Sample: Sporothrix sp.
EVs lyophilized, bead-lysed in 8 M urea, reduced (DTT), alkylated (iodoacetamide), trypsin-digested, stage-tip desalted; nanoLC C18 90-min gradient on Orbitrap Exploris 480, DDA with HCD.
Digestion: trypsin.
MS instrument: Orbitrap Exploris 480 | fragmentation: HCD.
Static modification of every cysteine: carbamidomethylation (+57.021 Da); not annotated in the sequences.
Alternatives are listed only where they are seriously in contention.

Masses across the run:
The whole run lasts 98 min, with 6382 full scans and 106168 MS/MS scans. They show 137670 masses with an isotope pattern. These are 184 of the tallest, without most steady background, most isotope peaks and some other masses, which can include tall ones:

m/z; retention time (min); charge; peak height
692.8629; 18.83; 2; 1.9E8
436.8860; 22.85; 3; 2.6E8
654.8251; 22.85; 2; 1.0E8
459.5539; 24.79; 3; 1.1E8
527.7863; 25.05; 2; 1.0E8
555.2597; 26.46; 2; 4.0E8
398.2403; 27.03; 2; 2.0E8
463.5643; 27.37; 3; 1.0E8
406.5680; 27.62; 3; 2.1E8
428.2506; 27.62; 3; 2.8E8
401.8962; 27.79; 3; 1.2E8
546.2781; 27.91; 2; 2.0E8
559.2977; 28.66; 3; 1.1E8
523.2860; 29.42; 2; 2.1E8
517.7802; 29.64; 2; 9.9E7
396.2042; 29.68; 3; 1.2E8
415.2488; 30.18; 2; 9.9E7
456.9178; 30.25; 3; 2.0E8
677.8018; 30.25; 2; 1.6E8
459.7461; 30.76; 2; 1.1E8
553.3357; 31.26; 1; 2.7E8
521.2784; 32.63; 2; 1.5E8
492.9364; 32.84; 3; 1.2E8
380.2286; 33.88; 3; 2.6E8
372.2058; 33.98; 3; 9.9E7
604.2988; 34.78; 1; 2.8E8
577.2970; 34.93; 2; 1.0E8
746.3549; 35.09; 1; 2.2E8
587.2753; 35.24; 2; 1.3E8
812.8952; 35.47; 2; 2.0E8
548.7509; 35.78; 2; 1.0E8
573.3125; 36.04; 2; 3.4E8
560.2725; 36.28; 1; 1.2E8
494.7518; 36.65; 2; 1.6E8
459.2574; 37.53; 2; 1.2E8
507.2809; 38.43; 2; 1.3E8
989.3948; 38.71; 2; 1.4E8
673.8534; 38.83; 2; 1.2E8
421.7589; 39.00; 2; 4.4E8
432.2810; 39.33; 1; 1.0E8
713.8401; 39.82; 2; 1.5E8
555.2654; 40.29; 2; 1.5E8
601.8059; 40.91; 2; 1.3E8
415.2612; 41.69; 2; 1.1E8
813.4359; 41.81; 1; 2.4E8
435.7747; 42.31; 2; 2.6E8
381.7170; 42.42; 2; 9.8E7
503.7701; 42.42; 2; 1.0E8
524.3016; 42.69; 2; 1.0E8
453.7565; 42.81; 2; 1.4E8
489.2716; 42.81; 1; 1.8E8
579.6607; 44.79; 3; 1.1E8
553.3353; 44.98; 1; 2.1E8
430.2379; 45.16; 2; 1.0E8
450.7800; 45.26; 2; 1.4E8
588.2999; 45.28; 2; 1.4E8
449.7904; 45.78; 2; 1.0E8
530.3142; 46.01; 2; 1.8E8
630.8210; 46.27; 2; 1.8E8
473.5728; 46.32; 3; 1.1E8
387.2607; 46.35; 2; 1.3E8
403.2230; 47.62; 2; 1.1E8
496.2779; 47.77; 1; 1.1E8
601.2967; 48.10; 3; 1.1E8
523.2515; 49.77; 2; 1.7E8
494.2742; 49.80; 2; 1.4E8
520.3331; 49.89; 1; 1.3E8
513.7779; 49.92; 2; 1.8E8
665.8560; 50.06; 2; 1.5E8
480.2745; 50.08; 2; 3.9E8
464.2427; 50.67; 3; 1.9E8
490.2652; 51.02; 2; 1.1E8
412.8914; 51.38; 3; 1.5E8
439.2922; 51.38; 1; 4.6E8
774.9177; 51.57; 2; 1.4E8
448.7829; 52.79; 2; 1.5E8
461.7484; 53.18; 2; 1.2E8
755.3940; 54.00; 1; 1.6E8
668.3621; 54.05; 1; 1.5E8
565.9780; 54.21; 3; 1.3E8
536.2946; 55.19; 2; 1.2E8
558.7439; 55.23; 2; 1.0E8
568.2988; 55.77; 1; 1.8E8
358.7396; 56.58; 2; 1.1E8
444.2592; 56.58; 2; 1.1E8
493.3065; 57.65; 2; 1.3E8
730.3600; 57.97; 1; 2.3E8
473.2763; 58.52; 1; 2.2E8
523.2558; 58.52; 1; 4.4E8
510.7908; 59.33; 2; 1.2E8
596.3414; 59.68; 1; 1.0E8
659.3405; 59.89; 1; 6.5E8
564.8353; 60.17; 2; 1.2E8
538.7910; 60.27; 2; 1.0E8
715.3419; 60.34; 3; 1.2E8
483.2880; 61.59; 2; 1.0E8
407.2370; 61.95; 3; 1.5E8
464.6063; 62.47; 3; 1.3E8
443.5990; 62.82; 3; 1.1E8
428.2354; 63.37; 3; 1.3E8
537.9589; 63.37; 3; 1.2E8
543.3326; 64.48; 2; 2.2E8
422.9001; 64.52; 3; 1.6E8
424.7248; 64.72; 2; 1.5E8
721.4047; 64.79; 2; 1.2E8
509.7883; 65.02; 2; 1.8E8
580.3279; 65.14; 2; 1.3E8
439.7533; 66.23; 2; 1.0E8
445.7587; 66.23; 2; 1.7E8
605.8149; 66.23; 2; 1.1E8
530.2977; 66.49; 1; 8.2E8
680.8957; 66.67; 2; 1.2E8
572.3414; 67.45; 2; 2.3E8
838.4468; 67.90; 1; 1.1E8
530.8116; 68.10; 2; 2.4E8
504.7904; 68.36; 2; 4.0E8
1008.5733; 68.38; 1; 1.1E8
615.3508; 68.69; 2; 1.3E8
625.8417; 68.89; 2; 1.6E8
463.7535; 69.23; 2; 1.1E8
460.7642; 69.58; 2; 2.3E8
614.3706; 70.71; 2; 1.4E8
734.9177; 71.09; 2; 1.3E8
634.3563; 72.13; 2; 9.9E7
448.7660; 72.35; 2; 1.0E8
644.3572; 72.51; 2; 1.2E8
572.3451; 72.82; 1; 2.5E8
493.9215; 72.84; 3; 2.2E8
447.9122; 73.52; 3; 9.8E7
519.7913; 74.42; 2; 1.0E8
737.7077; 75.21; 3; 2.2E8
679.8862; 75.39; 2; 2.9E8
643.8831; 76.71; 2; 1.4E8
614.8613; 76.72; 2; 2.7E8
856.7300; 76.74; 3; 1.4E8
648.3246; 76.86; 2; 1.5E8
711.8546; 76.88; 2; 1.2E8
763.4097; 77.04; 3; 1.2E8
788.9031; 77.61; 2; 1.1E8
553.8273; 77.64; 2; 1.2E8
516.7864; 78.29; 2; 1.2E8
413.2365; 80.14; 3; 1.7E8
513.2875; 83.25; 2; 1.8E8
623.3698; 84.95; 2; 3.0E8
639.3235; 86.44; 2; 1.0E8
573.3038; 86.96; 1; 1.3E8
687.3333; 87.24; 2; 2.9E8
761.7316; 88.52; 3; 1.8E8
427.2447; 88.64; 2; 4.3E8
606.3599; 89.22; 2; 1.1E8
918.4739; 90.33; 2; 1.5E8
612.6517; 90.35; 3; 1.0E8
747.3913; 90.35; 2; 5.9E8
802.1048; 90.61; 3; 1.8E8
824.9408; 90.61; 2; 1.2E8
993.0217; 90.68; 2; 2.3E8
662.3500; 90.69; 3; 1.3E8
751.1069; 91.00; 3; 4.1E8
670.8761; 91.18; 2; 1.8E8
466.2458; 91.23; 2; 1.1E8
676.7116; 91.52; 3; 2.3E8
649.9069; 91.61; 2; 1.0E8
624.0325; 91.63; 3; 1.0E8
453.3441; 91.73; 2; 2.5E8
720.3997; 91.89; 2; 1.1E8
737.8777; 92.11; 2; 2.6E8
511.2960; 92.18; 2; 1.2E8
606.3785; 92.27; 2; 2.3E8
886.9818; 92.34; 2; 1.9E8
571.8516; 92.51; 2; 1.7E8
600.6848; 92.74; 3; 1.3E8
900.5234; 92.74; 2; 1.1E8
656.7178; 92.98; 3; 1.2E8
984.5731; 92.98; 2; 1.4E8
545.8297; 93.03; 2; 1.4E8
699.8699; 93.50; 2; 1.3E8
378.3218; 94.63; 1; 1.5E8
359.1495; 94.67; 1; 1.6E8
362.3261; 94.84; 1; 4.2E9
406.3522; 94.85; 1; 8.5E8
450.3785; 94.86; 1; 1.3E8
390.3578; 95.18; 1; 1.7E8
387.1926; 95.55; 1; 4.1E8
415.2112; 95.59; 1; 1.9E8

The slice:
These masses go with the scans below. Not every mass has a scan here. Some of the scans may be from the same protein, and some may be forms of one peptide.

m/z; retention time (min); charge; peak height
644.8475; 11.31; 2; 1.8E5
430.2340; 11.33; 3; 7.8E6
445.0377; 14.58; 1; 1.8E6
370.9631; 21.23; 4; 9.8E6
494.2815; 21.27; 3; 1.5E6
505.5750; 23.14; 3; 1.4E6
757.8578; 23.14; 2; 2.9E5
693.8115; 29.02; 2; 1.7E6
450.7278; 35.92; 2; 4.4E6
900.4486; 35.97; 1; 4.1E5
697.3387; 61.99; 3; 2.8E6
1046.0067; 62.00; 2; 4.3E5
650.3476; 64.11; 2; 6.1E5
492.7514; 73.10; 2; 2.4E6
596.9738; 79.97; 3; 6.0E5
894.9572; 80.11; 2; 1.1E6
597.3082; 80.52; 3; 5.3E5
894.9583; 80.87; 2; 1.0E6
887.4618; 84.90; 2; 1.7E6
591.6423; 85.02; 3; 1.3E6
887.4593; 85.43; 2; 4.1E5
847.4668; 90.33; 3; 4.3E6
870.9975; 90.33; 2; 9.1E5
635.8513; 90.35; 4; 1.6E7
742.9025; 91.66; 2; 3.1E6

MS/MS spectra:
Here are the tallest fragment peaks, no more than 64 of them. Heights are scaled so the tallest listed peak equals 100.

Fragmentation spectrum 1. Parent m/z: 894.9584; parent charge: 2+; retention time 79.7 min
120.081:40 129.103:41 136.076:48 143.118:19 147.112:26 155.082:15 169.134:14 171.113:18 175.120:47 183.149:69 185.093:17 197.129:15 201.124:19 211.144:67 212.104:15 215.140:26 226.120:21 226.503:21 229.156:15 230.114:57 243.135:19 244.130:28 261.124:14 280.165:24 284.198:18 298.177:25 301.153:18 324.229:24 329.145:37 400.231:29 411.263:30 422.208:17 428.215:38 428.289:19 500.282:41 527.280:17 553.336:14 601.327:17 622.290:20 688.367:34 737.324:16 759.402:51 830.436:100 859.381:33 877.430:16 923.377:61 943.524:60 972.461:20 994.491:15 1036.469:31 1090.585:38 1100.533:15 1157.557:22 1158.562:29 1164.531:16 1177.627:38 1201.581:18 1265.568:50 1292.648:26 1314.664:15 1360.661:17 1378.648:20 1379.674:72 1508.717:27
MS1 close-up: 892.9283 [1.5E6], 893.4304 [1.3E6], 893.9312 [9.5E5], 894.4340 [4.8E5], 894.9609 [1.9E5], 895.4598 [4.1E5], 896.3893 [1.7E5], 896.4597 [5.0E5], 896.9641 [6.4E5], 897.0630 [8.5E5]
Peptide call: ISPILTQIGEDAEM(+15.99)QK
Estimated confidence: very high
Not ruled out: n/a
From: a variant or close relative of Eukaryotic translation initiation factor 3 subunit A (TIF32, A0ABP0BNK2, Sporothrix eucalyptigena)
Fragment matches: 923.377 = y8; 1265.568 = y11; 129.103 = y1-H2O; 859.381 = y8-CH4SO; 1036.469 = y9; 411.263 = b4; 147.112 = y1; 298.177 = b3; 280.165 = b3-H2O; 1378.648 = y12; 972.461 = y9-CH4SO; 622.290 = y5; 201.124 = b2; 1201.581 = y11-CH4SO; 422.208 = y3; 1360.661 = y12-H2O; 1164.531 = y10; 737.324 = y6; 1314.664 = y12-CH4SO; 1100.533 = y10-CH4SO

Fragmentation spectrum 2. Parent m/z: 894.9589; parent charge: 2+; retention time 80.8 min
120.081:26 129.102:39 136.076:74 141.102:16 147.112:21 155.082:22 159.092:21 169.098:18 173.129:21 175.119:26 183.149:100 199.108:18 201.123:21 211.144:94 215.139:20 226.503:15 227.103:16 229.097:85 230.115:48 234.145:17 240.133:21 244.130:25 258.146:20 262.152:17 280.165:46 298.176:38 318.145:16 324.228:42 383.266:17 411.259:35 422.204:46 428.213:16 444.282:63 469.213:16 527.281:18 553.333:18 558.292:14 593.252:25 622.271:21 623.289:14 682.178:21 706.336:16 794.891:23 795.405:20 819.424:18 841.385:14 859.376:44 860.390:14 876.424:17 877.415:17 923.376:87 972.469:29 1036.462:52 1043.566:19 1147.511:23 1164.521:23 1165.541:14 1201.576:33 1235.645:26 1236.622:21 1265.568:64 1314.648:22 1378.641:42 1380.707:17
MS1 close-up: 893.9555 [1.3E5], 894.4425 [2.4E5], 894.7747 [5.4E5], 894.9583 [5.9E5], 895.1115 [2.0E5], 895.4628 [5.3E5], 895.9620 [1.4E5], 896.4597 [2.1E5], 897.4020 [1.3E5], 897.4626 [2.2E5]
The same precursor as scan 1. Shared peaks include that scan's b4, y1, y3, y8, y9, y10, y11 and y12.
Peptide call: ISPILTQIGEDAEM(+15.99)QK
Estimated confidence: very high
Not ruled out: n/a
From: a variant or close relative of Eukaryotic translation initiation factor 3 subunit A (TIF32, A0ABP0BNK2, Sporothrix eucalyptigena)
Fragment matches: 923.376 = y8; 1265.568 = y11; 1036.462 = y9; 280.165 = b3-H2O; 422.204 = y3; 859.376 = y8-CH4SO; 1378.641 = y12; 324.228 = int(PIL); 129.102 = y1-H2O; 298.176 = b3; 411.259 = b4; 794.891 = y14^2+; 1164.521 = y10; 1314.648 = y12-CH4SO; 173.129 = a2; 201.123 = b2; 147.112 = y1; 258.146 = y2-NH3; 553.333 = int(PILTQ); 383.266 = a4; 428.213 = int(QIGE)

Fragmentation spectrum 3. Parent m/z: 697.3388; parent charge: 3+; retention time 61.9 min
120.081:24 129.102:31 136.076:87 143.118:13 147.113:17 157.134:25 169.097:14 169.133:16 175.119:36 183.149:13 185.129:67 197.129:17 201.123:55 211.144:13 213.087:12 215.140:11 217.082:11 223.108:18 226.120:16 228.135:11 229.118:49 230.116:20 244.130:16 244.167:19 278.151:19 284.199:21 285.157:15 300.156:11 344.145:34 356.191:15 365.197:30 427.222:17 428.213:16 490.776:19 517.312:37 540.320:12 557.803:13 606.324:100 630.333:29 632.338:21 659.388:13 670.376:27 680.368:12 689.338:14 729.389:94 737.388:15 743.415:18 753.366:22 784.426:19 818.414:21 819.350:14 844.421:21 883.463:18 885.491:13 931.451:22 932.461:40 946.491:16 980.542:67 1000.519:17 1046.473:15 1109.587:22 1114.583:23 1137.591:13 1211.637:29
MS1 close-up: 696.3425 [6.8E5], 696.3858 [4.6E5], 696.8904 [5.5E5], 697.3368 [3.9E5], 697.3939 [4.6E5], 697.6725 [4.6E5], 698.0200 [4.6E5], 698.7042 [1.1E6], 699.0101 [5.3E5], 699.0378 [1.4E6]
Peptide call: YSTQMHAINLSDPDTLQR
Estimated confidence: high
Not ruled out: n/a
From: Eukaryotic translation initiation factor 3 subunit A (TIF32, A0ABP0BNK2, Sporothrix eucalyptigena)
Fragment matches: 729.389 = y6; 136.076 = immonium Y; 517.312 = y4; 175.119 = y1; 365.197 = y6^2+; 931.451 = y8; 844.421 = y7; 632.338 = y5; 223.108 = a2; 427.222 = int(PDTL); 1046.473 = b9; 356.191 = y6-H2O^2+; 819.350 = b7
Another precursor seems to contribute: VEDIIQQEHDAALGNGGLGR/3 at m/z 698.02, with 229.118 = b2; 344.145 = b3; 630.333 = y7; 743.415 = y8; 885.491 = y10; 1000.519 = y11

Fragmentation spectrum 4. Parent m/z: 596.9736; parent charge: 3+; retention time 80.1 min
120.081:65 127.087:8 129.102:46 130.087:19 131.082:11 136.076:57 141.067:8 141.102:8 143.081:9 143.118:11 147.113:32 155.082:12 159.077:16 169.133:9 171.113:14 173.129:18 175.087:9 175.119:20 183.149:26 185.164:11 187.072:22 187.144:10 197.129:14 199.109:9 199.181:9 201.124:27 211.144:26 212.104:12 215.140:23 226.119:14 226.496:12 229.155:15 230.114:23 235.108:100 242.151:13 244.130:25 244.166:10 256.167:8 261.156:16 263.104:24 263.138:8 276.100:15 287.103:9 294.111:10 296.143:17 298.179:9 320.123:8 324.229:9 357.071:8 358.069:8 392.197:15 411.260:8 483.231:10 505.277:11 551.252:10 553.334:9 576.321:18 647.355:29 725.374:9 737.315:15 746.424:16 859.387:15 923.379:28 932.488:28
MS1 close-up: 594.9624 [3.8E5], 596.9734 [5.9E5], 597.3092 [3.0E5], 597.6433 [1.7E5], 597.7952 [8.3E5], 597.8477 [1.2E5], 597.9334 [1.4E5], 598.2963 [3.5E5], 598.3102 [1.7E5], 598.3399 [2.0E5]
Same neutral mass as scan 1, in a different charge state and at about the same time. The peaks in common include scan 1's b2, b3, b4, y1, y6 and y8.
Peptide call: ISPILTQIGEDAEM(+15.99)QK
Estimated confidence: high
Not ruled out: n/a
From: a variant or close relative of Eukaryotic translation initiation factor 3 subunit A (TIF32, A0ABP0BNK2, Sporothrix eucalyptigena)
Fragment matches: 129.102 = y1-H2O; 147.113 = y1; 923.379 = y8; 201.124 = b2; 130.087 = y1-NH3; 173.129 = a2; 737.315 = y6; 551.252 = y4; 298.179 = b3; 411.260 = b4

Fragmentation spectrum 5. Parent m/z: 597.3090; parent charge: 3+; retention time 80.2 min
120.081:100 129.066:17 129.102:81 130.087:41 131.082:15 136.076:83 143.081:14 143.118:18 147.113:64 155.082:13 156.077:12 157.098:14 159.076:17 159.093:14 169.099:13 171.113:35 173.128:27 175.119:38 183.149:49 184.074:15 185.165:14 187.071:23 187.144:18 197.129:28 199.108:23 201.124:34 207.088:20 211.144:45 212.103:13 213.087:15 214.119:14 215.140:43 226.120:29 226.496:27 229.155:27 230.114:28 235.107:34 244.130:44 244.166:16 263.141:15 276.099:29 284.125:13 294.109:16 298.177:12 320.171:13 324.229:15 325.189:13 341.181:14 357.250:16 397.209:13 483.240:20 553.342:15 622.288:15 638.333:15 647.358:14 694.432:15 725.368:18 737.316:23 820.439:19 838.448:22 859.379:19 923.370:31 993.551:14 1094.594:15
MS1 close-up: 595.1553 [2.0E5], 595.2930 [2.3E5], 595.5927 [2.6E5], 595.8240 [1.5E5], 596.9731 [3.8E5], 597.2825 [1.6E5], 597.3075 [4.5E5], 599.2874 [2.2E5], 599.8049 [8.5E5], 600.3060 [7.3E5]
Peptide call: ISPILTQIGEDAEM(+15.99)QK as its M+1 isotope
Estimated confidence: high
Not ruled out: n/a
From: a variant or close relative of Eukaryotic translation initiation factor 3 subunit A (TIF32, A0ABP0BNK2, Sporothrix eucalyptigena)
Fragment matches: 129.102 = y1-H2O; 147.113 = y1; 130.087 = y1-NH3; 201.124 = b2; 173.128 = a2; 737.316 = y6; 859.379 = y8-CH4SO; 622.288 = y5; 298.177 = b3

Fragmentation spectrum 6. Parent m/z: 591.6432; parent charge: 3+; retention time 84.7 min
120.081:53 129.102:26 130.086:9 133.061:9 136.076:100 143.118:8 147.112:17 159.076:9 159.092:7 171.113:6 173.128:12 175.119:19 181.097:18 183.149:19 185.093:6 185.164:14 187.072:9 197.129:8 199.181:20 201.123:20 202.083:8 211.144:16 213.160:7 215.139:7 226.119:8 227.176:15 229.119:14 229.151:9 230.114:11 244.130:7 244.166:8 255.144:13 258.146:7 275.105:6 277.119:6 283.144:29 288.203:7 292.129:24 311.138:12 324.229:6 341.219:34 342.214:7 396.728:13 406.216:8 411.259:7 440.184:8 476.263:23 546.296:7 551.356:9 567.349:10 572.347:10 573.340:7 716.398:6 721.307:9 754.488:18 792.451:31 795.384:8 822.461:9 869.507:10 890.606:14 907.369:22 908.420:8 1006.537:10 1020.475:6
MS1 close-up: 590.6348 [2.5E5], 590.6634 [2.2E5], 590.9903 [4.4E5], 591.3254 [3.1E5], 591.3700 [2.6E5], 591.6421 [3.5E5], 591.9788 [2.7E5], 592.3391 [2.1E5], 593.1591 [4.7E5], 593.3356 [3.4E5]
Compared with scan 4, this peptide measures about 15.99 Da lighter. Shared peaks include scan 4's b2, b4 and y1. Moved by the same mass: scan 4's y6 to 721.307, y8 to 907.369.
Peptide call: ISPILTQIGEDAEMQK
Estimated confidence: high
Not ruled out: n/a
From: a variant or close relative of Eukaryotic translation initiation factor 3 subunit A (TIF32, A0ABP0BNK2, Sporothrix eucalyptigena)
Fragment matches: 129.102 = y1-H2O; 907.369 = y8; 201.123 = b2; 147.112 = y1; 173.128 = a2; 721.307 = y6; 130.086 = y1-NH3; 406.216 = y3; 258.146 = y2-NH3; 411.259 = b4; 1020.475 = y9

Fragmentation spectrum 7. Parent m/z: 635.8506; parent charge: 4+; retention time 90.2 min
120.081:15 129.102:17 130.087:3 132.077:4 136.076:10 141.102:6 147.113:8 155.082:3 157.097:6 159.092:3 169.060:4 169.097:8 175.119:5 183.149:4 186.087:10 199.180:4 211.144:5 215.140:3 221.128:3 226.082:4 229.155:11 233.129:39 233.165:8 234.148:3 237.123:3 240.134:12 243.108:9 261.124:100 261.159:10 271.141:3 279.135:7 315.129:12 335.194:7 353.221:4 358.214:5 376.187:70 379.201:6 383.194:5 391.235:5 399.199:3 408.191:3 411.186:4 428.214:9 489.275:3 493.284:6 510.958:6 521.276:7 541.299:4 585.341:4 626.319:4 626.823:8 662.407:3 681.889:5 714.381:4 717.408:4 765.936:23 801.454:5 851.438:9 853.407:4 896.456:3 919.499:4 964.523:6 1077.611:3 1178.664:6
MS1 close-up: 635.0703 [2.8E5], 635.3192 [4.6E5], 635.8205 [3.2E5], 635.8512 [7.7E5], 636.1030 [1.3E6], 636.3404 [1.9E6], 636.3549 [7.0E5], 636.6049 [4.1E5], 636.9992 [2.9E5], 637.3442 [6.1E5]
Peptide call: ANELIGVNQAPAALTLLHEHITSK
Estimated confidence: very high
Not ruled out: n/a
From: Eukaryotic translation initiation factor 3 subunit A (TIF32, A0ABP0BNK2, Sporothrix eucalyptigena)
Fragment matches: 765.936 = y14^2+; 129.102 = y1-H2O; 240.134 = int(APA); 315.129 = b3; 186.087 = b2; 851.438 = y7; 428.214 = b4; 147.113 = y1; 335.194 = y3; 510.958 = y14^3+; 1178.664 = y10; 964.523 = y8; 801.454 = y15^2+; 681.889 = y12^2+; 411.186 = b4-NH3; 541.299 = b5; 585.341 = y5; 714.381 = y6; 717.408 = y13^2+; 353.221 = int(PAAL); 169.060 = b2-NH3; 130.087 = y1-NH3; 159.092 = y3-H2O^2+; 1077.611 = y9; 271.141 = int(GVN); 399.199 = int(GVNQ); 234.148 = y2

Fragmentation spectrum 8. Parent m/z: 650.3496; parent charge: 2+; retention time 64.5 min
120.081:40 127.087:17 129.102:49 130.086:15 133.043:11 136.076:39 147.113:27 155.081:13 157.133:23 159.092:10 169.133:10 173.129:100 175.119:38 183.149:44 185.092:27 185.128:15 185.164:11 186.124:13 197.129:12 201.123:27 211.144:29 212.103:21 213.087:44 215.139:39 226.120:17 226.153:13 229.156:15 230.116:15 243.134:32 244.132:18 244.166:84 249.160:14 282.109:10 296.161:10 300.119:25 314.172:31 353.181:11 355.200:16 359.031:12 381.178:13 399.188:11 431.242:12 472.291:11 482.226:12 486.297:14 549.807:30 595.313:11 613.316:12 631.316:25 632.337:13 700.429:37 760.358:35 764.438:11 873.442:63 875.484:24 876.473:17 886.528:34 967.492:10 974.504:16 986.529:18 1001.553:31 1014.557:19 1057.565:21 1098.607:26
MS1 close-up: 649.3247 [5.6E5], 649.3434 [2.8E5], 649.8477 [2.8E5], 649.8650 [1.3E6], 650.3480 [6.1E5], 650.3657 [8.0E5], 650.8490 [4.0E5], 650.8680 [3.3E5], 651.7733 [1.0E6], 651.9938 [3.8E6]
Peptide call: ELALLEAEQQR
Estimated confidence: very high
Not ruled out: n/a
From: a variant or close relative of Eukaryotic translation initiation factor 3 subunit A (TIF32, A0ABP0BNK2, Sporothrix eucalyptigena)
Fragment matches: 873.442 = y7; 215.139 = a2; 175.119 = y1; 760.358 = y6; 243.134 = b2; 314.172 = b3; 631.316 = y5; 1057.565 = y9; 986.529 = y8; 431.242 = y3; 296.161 = b3-H2O
Another precursor seems to contribute: SLPDSVTIIEPK/2 at m/z 649.86, with 147.113 = y1; 201.123 = b2; 244.166 = y2; 700.429 = y6; 886.528 = y8; 1001.553 = y9; 1098.607 = y10

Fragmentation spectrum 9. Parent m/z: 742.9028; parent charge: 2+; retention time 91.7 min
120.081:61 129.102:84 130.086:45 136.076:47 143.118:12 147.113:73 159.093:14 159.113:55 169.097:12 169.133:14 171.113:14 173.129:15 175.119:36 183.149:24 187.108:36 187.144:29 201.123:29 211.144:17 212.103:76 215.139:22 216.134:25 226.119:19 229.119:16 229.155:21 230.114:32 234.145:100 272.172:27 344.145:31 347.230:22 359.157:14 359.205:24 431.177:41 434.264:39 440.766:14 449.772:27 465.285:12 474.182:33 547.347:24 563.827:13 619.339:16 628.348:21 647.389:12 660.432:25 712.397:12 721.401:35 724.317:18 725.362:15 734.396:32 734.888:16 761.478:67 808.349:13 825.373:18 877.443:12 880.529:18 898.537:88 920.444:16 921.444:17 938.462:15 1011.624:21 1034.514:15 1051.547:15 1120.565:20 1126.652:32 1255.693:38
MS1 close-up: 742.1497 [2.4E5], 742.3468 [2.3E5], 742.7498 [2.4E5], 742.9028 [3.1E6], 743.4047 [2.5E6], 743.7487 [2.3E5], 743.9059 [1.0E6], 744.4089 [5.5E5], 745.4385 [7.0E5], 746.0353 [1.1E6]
Peptide call: (+43.01)-SVEDIHTLLSLSK
Estimated confidence: moderate
Not ruled out: n/a
From: Eukaryotic translation initiation factor 3 subunit A (TIF32, A0ABP0BNK2, Sporothrix eucalyptigena), if the peptide is right
Fragment matches: 234.145 = y2; 898.537 = y8; 129.102 = y1-H2O; 212.103 = b2-H2O; 147.113 = y1; 761.478 = y7; 130.086 = y1-NH3; 434.264 = y4; 1255.693 = y11; 474.182 = b4; 1126.652 = y10; 230.114 = b2; 734.396 = p-NH3^2+; 344.145 = int(VED); 201.123 = int(LS); 187.144 = int(TL-CO); 449.772 = y8^2+; 660.432 = y6; 216.134 = y2-H2O; 547.347 = y5; 347.230 = y3; 215.139 = int(TL); 628.348 = y11^2+; 1011.624 = y9; 1120.565 = b10-H2O; 825.373 = b7; 880.529 = y8-H2O; 921.444 = b8-H2O 13C; 920.444 = b8-H2O; 619.339 = y11-H2O^2+; 229.119 = int(VE); 1051.547 = b9; 938.462 = b8; 173.129 = int(LS-CO); 440.766 = y8-H2O^2+; 359.157 = b3; 563.827 = y10^2+; 465.285 = int(IHTL)

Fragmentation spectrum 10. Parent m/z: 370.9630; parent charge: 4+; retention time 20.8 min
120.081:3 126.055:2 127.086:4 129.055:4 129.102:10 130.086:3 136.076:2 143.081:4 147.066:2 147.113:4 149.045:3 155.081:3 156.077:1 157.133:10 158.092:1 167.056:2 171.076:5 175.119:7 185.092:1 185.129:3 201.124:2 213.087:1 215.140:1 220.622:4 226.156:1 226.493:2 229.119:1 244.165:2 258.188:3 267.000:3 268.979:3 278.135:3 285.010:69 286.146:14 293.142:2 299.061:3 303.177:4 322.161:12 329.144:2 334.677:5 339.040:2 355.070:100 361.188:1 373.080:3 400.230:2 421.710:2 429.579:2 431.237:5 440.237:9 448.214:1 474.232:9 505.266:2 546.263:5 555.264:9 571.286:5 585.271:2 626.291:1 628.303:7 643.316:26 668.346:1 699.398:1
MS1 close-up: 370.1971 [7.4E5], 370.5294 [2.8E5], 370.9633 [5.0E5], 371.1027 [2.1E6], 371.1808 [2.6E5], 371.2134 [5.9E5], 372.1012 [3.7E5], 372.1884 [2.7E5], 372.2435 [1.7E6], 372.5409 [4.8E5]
Peptide call: PPPPHQKPENVLK
Estimated confidence: high
Not ruled out: n/a
From: Eukaryotic translation initiation factor 3 subunit A (TIF32, A0ABP0BNK2, Sporothrix eucalyptigena)
Fragment matches: 129.102 = y1-H2O; 440.237 = b8^2+; 431.237 = b8-H2O^2+; 147.113 = y1; 130.086 = y1-NH3; 429.579 = y11^3+; 699.398 = y6

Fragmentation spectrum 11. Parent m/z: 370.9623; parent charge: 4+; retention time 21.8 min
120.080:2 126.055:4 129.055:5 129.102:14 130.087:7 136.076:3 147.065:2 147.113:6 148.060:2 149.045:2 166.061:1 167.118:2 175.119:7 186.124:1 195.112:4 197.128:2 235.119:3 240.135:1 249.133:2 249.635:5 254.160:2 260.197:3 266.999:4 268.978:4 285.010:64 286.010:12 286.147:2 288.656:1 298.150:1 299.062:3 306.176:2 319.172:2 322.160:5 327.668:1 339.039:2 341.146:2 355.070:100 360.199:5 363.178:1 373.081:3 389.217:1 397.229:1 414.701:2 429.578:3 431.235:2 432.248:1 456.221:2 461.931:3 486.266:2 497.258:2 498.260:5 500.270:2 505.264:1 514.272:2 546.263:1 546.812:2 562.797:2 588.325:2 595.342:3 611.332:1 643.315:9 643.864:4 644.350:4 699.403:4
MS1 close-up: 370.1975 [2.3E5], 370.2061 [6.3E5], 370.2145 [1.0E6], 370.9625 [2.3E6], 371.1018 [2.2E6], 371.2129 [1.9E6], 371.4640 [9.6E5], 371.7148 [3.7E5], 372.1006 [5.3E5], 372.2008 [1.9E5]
The same precursor as scan 10. The peaks in common include that scan's y1, y6 and y11^3+.
Peptide call: PPPPHQKPENVLK
Estimated confidence: high
Not ruled out: n/a
From: Eukaryotic translation initiation factor 3 subunit A (TIF32, A0ABP0BNK2, Sporothrix eucalyptigena)
Fragment matches: 129.102 = y1-H2O; 130.087 = y1-NH3; 147.113 = y1; 699.403 = y6; 195.112 = b2; 643.864 = y11^2+; 429.578 = y11^3+; 461.931 = y12^3+; 260.197 = y2; 595.342 = y10^2+; 546.812 = y9^2+; 431.235 = b8-H2O^2+; 167.118 = a2; 397.229 = y10^3+; 389.217 = b4; 327.668 = b6^2+

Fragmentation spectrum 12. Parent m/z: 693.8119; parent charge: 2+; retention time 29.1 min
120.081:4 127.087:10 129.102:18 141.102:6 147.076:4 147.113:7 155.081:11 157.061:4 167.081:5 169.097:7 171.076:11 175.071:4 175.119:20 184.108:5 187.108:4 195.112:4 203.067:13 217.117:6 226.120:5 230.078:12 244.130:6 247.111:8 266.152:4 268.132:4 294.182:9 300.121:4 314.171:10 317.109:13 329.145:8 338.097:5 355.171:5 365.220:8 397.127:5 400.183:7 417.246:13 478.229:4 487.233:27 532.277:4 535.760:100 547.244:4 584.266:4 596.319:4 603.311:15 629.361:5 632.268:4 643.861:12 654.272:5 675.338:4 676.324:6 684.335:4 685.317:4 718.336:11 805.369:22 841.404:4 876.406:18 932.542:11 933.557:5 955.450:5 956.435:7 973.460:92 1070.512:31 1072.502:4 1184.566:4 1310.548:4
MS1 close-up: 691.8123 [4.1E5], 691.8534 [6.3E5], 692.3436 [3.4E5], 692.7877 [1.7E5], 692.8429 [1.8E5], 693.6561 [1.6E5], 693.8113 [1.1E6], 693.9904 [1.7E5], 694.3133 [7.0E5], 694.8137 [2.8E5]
Peptide call: SDNPPASDADLER
Estimated confidence: very high
Not ruled out: n/a
From: Eukaryotic translation initiation factor 3 subunit A (TIF32, A0ABP0BNK2, Sporothrix eucalyptigena)
Fragment matches: 535.760 = y10^2+; 973.460 = y9; 1070.512 = y10; 487.233 = y9^2+; 805.369 = y7; 175.119 = y1; 876.406 = y8; 603.311 = y5; 317.109 = b3; 417.246 = y3; 203.067 = b2; 230.078 = int(DN); 718.336 = y6; 956.435 = y9-NH3; 169.097 = int(PA); 141.102 = int(PA-CO); 955.450 = y9-H2O; 175.071 = a2; 532.277 = y4; 584.266 = y11-NH3^2+; 478.229 = y9-H2O^2+; 195.112 = int(PP); 266.152 = int(PPA); 1184.566 = y11

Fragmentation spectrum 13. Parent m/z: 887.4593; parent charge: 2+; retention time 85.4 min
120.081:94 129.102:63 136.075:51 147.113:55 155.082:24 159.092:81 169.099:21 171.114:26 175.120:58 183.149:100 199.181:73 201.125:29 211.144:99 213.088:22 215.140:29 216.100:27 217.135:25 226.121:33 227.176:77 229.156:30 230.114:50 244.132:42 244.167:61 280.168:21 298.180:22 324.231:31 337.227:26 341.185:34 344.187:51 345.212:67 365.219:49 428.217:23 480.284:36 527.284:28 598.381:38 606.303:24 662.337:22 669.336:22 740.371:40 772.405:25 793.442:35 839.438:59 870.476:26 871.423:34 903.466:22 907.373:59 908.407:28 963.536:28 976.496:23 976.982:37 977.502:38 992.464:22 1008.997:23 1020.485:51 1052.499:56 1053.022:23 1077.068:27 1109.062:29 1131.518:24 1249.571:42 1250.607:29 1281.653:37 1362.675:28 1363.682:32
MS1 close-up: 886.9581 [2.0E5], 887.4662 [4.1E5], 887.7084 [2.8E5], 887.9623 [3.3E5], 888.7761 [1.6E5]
Peptide call: ISPILTQIGEDAEMQK as its M+1 isotope
Estimated confidence: high
Not ruled out: n/a
From: a variant or close relative of Eukaryotic translation initiation factor 3 subunit A (TIF32, A0ABP0BNK2, Sporothrix eucalyptigena)
Fragment matches: 129.102 = y1-H2O; 907.373 = y8; 147.113 = y1; 1020.485 = y9; 1249.571 = y11; 1363.682 = y12 13C; 201.125 = b2; 1362.675 = y12; 606.303 = y5; 1131.518 = y10-NH3; 298.180 = b3; 280.168 = b3-H2O

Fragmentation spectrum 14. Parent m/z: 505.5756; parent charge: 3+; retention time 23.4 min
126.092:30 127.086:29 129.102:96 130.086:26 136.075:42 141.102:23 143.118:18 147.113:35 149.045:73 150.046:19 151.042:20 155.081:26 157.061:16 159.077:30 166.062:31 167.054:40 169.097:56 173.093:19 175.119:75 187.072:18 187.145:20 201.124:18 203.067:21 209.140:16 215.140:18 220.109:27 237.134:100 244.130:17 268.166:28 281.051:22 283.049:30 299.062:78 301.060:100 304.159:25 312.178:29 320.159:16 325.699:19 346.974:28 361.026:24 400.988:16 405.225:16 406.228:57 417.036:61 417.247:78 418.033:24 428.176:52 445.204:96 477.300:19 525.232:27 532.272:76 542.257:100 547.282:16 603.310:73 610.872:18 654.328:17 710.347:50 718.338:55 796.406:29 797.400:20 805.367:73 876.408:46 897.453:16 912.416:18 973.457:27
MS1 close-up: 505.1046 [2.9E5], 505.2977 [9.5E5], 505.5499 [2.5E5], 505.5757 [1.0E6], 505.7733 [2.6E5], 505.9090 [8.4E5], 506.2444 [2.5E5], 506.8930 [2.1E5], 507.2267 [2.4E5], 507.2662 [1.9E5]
Compared with scan 12, this peptide measures about 128.10 Da heavier. Shared peaks include scan 12's y1, y3, y4, y5, y6, y7, y8 and y9. Shifted by that mass: that scan's b3 to 445.204 (b4 here).
Peptide call: KSDNPPASDADLER
Estimated confidence: very high
Not ruled out: n/a
From: Eukaryotic translation initiation factor 3 subunit A (TIF32, A0ABP0BNK2, Sporothrix eucalyptigena)
Fragment matches: 542.257 = b5; 445.204 = b4; 417.247 = y3; 532.272 = y4; 175.119 = y1; 805.367 = y7; 603.310 = y5; 718.338 = y6; 428.176 = b4-NH3; 710.347 = b7; 876.408 = y8; 525.232 = b5-NH3; 973.457 = y9; 304.159 = y2; 912.416 = b9; 320.159 = b6^2+

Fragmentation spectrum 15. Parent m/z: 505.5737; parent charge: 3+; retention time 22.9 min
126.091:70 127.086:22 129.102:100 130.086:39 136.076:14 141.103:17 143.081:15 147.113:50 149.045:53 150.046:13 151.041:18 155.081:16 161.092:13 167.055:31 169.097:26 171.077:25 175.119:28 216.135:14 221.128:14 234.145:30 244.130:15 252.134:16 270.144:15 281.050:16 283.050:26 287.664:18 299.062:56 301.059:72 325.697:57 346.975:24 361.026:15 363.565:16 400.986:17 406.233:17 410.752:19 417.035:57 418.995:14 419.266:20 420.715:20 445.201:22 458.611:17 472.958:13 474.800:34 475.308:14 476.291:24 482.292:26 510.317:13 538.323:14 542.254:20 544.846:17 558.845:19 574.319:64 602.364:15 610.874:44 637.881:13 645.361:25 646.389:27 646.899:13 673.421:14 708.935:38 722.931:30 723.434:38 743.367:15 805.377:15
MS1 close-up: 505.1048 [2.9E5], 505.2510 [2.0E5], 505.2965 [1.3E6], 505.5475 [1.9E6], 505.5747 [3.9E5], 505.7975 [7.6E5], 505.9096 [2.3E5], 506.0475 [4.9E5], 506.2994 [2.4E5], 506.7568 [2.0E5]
Same precursor as scan 14. The peaks in common include that scan's b4, b5, y1 and y7.
Peptide call: KSDNPPASDADLER
Estimated confidence: high
Not ruled out: n/a
From: Eukaryotic translation initiation factor 3 subunit A (TIF32, A0ABP0BNK2, Sporothrix eucalyptigena)
Fragment matches: 175.119 = y1; 445.201 = b4; 542.254 = b5; 805.377 = y7; 216.135 = b2

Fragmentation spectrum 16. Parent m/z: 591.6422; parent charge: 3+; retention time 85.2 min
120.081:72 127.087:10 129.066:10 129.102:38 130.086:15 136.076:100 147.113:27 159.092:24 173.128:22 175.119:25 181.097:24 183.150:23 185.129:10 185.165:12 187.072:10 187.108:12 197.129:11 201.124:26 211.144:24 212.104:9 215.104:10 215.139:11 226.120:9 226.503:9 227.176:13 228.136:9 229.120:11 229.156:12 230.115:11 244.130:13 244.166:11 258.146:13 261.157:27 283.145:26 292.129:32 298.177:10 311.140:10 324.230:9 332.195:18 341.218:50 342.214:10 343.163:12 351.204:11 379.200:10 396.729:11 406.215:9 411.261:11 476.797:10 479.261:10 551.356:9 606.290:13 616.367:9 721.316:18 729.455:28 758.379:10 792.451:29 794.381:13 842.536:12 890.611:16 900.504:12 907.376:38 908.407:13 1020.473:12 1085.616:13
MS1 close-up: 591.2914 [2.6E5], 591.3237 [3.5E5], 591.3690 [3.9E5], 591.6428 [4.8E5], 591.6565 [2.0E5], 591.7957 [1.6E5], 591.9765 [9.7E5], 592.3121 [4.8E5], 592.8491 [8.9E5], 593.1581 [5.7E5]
The same precursor as scan 6. Recurring here: scan 6's b2, b4, y1, y3, y6, y8 and y9.
Peptide call: ISPILTQIGEDAEMQK
Estimated confidence: very high
Not ruled out: n/a
From: a variant or close relative of Eukaryotic translation initiation factor 3 subunit A (TIF32, A0ABP0BNK2, Sporothrix eucalyptigena)
Fragment matches: 129.102 = y1-H2O; 907.376 = y8; 147.113 = y1; 201.124 = b2; 173.128 = a2; 721.316 = y6; 130.086 = y1-NH3; 606.290 = y5; 258.146 = y2-NH3; 1020.473 = y9; 411.261 = b4; 298.177 = b3; 406.215 = y3

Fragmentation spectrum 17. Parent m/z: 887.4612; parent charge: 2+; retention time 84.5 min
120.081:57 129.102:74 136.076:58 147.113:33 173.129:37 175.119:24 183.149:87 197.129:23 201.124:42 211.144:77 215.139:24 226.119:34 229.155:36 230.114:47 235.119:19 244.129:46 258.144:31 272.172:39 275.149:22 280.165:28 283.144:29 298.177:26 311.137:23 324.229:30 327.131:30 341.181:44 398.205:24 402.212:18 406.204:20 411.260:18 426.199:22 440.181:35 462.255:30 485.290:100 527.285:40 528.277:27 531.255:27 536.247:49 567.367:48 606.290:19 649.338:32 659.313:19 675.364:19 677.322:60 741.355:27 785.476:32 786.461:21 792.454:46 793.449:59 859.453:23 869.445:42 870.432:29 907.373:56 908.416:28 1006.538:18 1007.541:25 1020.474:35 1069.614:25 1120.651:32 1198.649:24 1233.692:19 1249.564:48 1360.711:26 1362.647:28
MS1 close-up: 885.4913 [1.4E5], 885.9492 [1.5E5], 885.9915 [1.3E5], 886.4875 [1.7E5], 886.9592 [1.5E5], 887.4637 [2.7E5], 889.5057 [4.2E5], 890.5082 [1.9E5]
Peptide call: ISPILTQIGEDAEMQK as its M+1 isotope
Estimated confidence: very high
Not ruled out: n/a
From: a variant or close relative of Eukaryotic translation initiation factor 3 subunit A (TIF32, A0ABP0BNK2, Sporothrix eucalyptigena)
Fragment matches: 129.102 = y1-H2O; 907.373 = y8; 1249.564 = y11; 201.124 = b2; 173.129 = a2; 1020.474 = y9; 147.113 = y1; 258.144 = y2-NH3; 1362.647 = y12; 280.165 = b3-H2O; 298.177 = b3; 406.204 = y3; 606.290 = y5; 411.260 = b4

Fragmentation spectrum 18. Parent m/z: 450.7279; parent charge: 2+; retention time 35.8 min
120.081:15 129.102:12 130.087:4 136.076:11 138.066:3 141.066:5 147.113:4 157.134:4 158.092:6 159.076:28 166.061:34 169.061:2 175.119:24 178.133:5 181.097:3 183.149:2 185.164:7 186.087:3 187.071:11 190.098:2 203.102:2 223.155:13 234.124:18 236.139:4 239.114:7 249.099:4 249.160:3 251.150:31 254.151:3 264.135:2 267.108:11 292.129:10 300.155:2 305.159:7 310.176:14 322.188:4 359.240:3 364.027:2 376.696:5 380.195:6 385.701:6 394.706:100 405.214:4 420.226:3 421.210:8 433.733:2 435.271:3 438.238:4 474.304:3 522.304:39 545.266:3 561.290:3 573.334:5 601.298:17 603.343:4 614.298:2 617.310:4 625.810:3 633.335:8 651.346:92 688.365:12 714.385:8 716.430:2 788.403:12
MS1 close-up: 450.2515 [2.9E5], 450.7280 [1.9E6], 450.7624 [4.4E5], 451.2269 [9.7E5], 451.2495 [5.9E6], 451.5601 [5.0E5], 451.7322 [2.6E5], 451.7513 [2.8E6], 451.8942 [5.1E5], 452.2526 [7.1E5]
Peptide call: DALYQYK
Estimated confidence: very high
Not ruled out: n/a
From: Eukaryotic translation initiation factor 3 subunit A (TIF32, A0ABP0BNK2, Sporothrix eucalyptigena)
Fragment matches: 159.076 = a2; 601.298 = y4; 310.176 = y2; 129.102 = y1-H2O; 136.076 = immonium Y; 187.071 = b2; 421.210 = y3-NH3; 714.385 = y5; 147.113 = y1; 130.087 = y1-NH3; 438.238 = y3; 420.226 = y3-H2O; 169.061 = b2-H2O; 300.155 = b3

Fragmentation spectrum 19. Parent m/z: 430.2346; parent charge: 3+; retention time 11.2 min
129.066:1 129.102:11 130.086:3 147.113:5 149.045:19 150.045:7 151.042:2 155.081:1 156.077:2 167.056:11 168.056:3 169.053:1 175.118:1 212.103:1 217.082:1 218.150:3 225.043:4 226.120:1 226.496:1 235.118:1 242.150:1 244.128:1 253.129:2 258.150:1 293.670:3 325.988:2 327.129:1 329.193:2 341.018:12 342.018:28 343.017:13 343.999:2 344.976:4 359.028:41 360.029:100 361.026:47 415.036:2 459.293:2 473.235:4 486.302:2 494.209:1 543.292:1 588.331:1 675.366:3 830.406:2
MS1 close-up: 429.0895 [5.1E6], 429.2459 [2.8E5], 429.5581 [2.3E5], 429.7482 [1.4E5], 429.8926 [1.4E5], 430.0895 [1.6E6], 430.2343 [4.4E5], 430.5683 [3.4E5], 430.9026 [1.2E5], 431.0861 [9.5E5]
Peptide call: RKEEASELQAK
Estimated confidence: high
Not ruled out: n/a
From: a variant or close relative of Eukaryotic translation initiation factor 3 subunit A (TIF32, A0ABP0BNK2, Sporothrix eucalyptigena)
Fragment matches: 129.102 = y1-H2O; 147.113 = y1; 130.086 = y1-NH3; 675.366 = y6; 218.150 = y2; 830.406 = b7; 459.293 = y4; 588.331 = y5; 543.292 = b4

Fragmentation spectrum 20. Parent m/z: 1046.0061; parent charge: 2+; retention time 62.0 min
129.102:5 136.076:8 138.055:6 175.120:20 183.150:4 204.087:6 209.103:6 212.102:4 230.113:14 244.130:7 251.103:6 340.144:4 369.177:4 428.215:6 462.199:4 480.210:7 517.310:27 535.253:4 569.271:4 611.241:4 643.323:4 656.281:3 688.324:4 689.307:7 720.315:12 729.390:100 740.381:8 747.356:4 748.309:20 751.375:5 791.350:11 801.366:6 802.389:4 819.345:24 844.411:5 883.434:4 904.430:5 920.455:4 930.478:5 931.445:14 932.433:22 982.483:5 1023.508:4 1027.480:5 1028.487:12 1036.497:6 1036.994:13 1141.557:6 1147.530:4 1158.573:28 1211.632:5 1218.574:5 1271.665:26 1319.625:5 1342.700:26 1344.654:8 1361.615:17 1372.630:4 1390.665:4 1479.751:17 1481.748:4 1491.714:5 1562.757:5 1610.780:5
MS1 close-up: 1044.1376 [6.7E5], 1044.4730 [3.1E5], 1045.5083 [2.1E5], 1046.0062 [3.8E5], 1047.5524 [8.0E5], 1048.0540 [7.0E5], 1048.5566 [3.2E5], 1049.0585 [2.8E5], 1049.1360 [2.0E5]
Peptide call: YSTQMHAINLSDPDTLQR as its M+1 isotope
Estimated confidence: very high
Not ruled out: n/a
From: Eukaryotic translation initiation factor 3 subunit A (TIF32, A0ABP0BNK2, Sporothrix eucalyptigena)
Fragment matches: 729.390 = y6; 1158.573 = y10; 517.310 = y4; 1342.700 = y12; 1271.665 = y11; 819.345 = b7; 932.433 = b8; 175.120 = y1; 748.309 = b6; 1479.751 = y13; 1361.615 = b12; 931.445 = y8; 230.113 = int(TQ); 1036.994 = p-NH3^2+; 720.315 = a6; 791.350 = a7; 740.381 = y13^2+; 136.076 = immonium Y; 480.210 = b4; 209.103 = int(HA); 1141.557 = b10-H2O; 1036.497 = p-H2O^2+; 251.103 = b2; 844.411 = y7; 1610.780 = y14; 904.430 = a8; 462.199 = b4-H2O; 920.455 = y16^2+; 340.144 = int(MHA); 611.241 = b5; 212.102 = int(TQ-H2O)

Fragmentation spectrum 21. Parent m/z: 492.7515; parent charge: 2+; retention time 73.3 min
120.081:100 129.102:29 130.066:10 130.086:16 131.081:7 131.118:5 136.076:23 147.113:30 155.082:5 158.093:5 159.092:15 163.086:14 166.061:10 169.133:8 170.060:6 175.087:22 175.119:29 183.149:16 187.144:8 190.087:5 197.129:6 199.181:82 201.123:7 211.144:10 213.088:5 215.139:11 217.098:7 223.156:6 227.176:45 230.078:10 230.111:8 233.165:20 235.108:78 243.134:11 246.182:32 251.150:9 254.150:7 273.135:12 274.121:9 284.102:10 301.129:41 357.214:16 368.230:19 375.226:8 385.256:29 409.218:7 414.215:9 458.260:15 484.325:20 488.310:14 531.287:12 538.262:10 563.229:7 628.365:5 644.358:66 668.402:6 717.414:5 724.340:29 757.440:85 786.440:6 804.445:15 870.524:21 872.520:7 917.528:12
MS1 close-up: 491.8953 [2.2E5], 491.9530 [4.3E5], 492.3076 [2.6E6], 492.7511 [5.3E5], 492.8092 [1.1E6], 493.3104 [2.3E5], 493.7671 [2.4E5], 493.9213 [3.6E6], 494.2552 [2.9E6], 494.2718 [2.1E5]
Peptide call: FLWEAYR
Estimated confidence: high
Not ruled out: n/a
From: Eukaryotic translation initiation factor 3 subunit A (TIF32, A0ABP0BNK2, Sporothrix eucalyptigena)
Fragment matches: 120.081 = immonium F; 724.340 = y5; 175.119 = y1; 136.076 = immonium Y; 233.165 = a2; 159.092 = immonium W; 538.262 = y4; 409.218 = y3; 158.093 = y1-NH3

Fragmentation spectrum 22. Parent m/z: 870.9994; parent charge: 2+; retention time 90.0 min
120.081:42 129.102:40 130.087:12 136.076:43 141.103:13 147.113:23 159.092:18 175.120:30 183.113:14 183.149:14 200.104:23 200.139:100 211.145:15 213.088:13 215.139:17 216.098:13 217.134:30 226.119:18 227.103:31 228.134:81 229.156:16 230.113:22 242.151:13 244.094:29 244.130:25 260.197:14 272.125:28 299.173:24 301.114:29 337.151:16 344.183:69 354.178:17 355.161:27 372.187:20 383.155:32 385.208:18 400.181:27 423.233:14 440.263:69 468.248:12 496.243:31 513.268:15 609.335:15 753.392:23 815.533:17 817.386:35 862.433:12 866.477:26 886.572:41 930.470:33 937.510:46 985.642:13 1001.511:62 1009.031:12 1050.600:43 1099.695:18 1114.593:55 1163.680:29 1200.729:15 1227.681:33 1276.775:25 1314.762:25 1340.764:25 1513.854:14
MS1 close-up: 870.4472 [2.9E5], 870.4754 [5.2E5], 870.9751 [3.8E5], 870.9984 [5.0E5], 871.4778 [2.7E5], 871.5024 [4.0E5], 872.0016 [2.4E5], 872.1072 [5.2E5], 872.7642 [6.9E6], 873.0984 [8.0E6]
Peptide call: NIAQNTNVATIELVLK
Estimated confidence: very high
Not ruled out: n/a
From: Eukaryotic translation initiation factor 3 subunit A (TIF32, A0ABP0BNK2, Sporothrix eucalyptigena)
Fragment matches: 200.139 = a2; 228.134 = b2; 344.183 = int(TIE); 886.572 = y8; 129.102 = y1-H2O; 1314.762 = y12; 299.173 = b3; 147.113 = y1; 815.533 = y7; 1200.729 = y11; 260.197 = y2; 1513.854 = y14; 985.642 = y9; 130.087 = y1-NH3

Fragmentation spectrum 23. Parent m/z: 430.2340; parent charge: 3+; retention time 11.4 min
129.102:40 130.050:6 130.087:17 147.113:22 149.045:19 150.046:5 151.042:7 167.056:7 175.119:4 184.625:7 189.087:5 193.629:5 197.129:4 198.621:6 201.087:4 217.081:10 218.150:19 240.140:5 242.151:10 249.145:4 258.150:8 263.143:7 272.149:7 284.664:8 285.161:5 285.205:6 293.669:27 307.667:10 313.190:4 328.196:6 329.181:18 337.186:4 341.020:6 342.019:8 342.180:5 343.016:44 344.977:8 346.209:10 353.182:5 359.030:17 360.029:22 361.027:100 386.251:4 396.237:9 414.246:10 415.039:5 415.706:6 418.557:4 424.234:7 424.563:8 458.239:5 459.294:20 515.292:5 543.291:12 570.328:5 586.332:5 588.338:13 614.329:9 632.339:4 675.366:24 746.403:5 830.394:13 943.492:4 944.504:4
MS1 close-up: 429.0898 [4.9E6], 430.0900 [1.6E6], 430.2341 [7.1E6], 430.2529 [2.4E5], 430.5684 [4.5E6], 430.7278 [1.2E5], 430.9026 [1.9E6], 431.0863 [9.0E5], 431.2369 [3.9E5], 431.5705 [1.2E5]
Same precursor as scan 19 and at about the same time. Shared peaks include that scan's b4, b7, y1, y2, y4, y5 and y6.
Peptide call: RKEEASELQAK
Estimated confidence: very high
Not ruled out: n/a
From: a variant or close relative of Eukaryotic translation initiation factor 3 subunit A (TIF32, A0ABP0BNK2, Sporothrix eucalyptigena)
Fragment matches: 129.102 = y1-H2O; 675.366 = y6; 147.113 = y1; 459.294 = y4; 218.150 = y2; 329.181 = y3-NH3; 130.087 = y1-NH3; 830.394 = b7; 588.338 = y5; 543.291 = b4; 307.667 = b5^2+; 346.209 = y3; 414.246 = b3; 614.329 = b5; 396.237 = b3-H2O; 424.563 = p-NH3^3+; 272.149 = b4^2+; 263.143 = b4-H2O^2+; 424.234 = p-H2O^3+; 328.196 = y3-H2O; 415.706 = b7^2+; 285.205 = b2; 198.621 = b3-H2O^2+; 570.328 = y5-H2O; 746.403 = y7; 515.292 = a4; 342.180 = b6-H2O^2+; 586.332 = a5; 386.251 = a3; 943.492 = b8; 313.190 = int(LQA)

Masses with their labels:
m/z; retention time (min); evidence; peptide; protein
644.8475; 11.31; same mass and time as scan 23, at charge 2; RKEEASELQAK; a variant or close relative of TIF32
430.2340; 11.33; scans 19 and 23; RKEEASELQAK; a variant or close relative of TIF32
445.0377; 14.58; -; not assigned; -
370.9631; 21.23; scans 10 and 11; PPPPHQKPENVLK; TIF32
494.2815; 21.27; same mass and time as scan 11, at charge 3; PPPPHQKPENVLK; TIF32
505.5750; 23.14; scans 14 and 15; KSDNPPASDADLER; TIF32
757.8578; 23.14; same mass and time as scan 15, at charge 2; KSDNPPASDADLER; TIF32
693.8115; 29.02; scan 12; SDNPPASDADLER; TIF32
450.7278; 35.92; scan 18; DALYQYK; TIF32
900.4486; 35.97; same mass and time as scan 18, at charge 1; DALYQYK; TIF32
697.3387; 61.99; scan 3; YSTQMHAINLSDPDTLQR; TIF32
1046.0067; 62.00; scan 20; YSTQMHAINLSDPDTLQR as its M+1 isotope; TIF32
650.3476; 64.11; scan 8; ELALLEAEQQR; a variant or close relative of TIF32
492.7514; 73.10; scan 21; FLWEAYR; TIF32
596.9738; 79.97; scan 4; ISPILTQIGEDAEM(+15.99)QK; a variant or close relative of TIF32
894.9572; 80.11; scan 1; ISPILTQIGEDAEM(+15.99)QK; a variant or close relative of TIF32
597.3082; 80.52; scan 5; ISPILTQIGEDAEM(+15.99)QK as its M+1 isotope; a variant or close relative of TIF32
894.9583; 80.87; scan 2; ISPILTQIGEDAEM(+15.99)QK; a variant or close relative of TIF32
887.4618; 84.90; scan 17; ISPILTQIGEDAEMQK as its M+1 isotope; a variant or close relative of TIF32
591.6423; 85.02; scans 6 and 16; ISPILTQIGEDAEMQK; a variant or close relative of TIF32
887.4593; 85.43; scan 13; ISPILTQIGEDAEMQK as its M+1 isotope; a variant or close relative of TIF32
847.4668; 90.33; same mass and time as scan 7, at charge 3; ANELIGVNQAPAALTLLHEHITSK; TIF32
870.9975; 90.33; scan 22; NIAQNTNVATIELVLK; TIF32
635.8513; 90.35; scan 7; ANELIGVNQAPAALTLLHEHITSK; TIF32
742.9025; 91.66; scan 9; (+43.01)-SVEDIHTLLSLSK (uncertain); TIF32, if the peptide is right

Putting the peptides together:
- Scans 1, 2, 3, 4, 5, 6, 7, 8, 10, 11, 12, 13, 14, 15, 16, 17, 18, 19, 20, 21, 22 and 23: 11 peptides of Eukaryotic translation initiation factor 3 subunit A (TIF32, A0ABP0BNK2, Sporothrix eucalyptigena) or of its close relatives. Scan 9 may belong here too.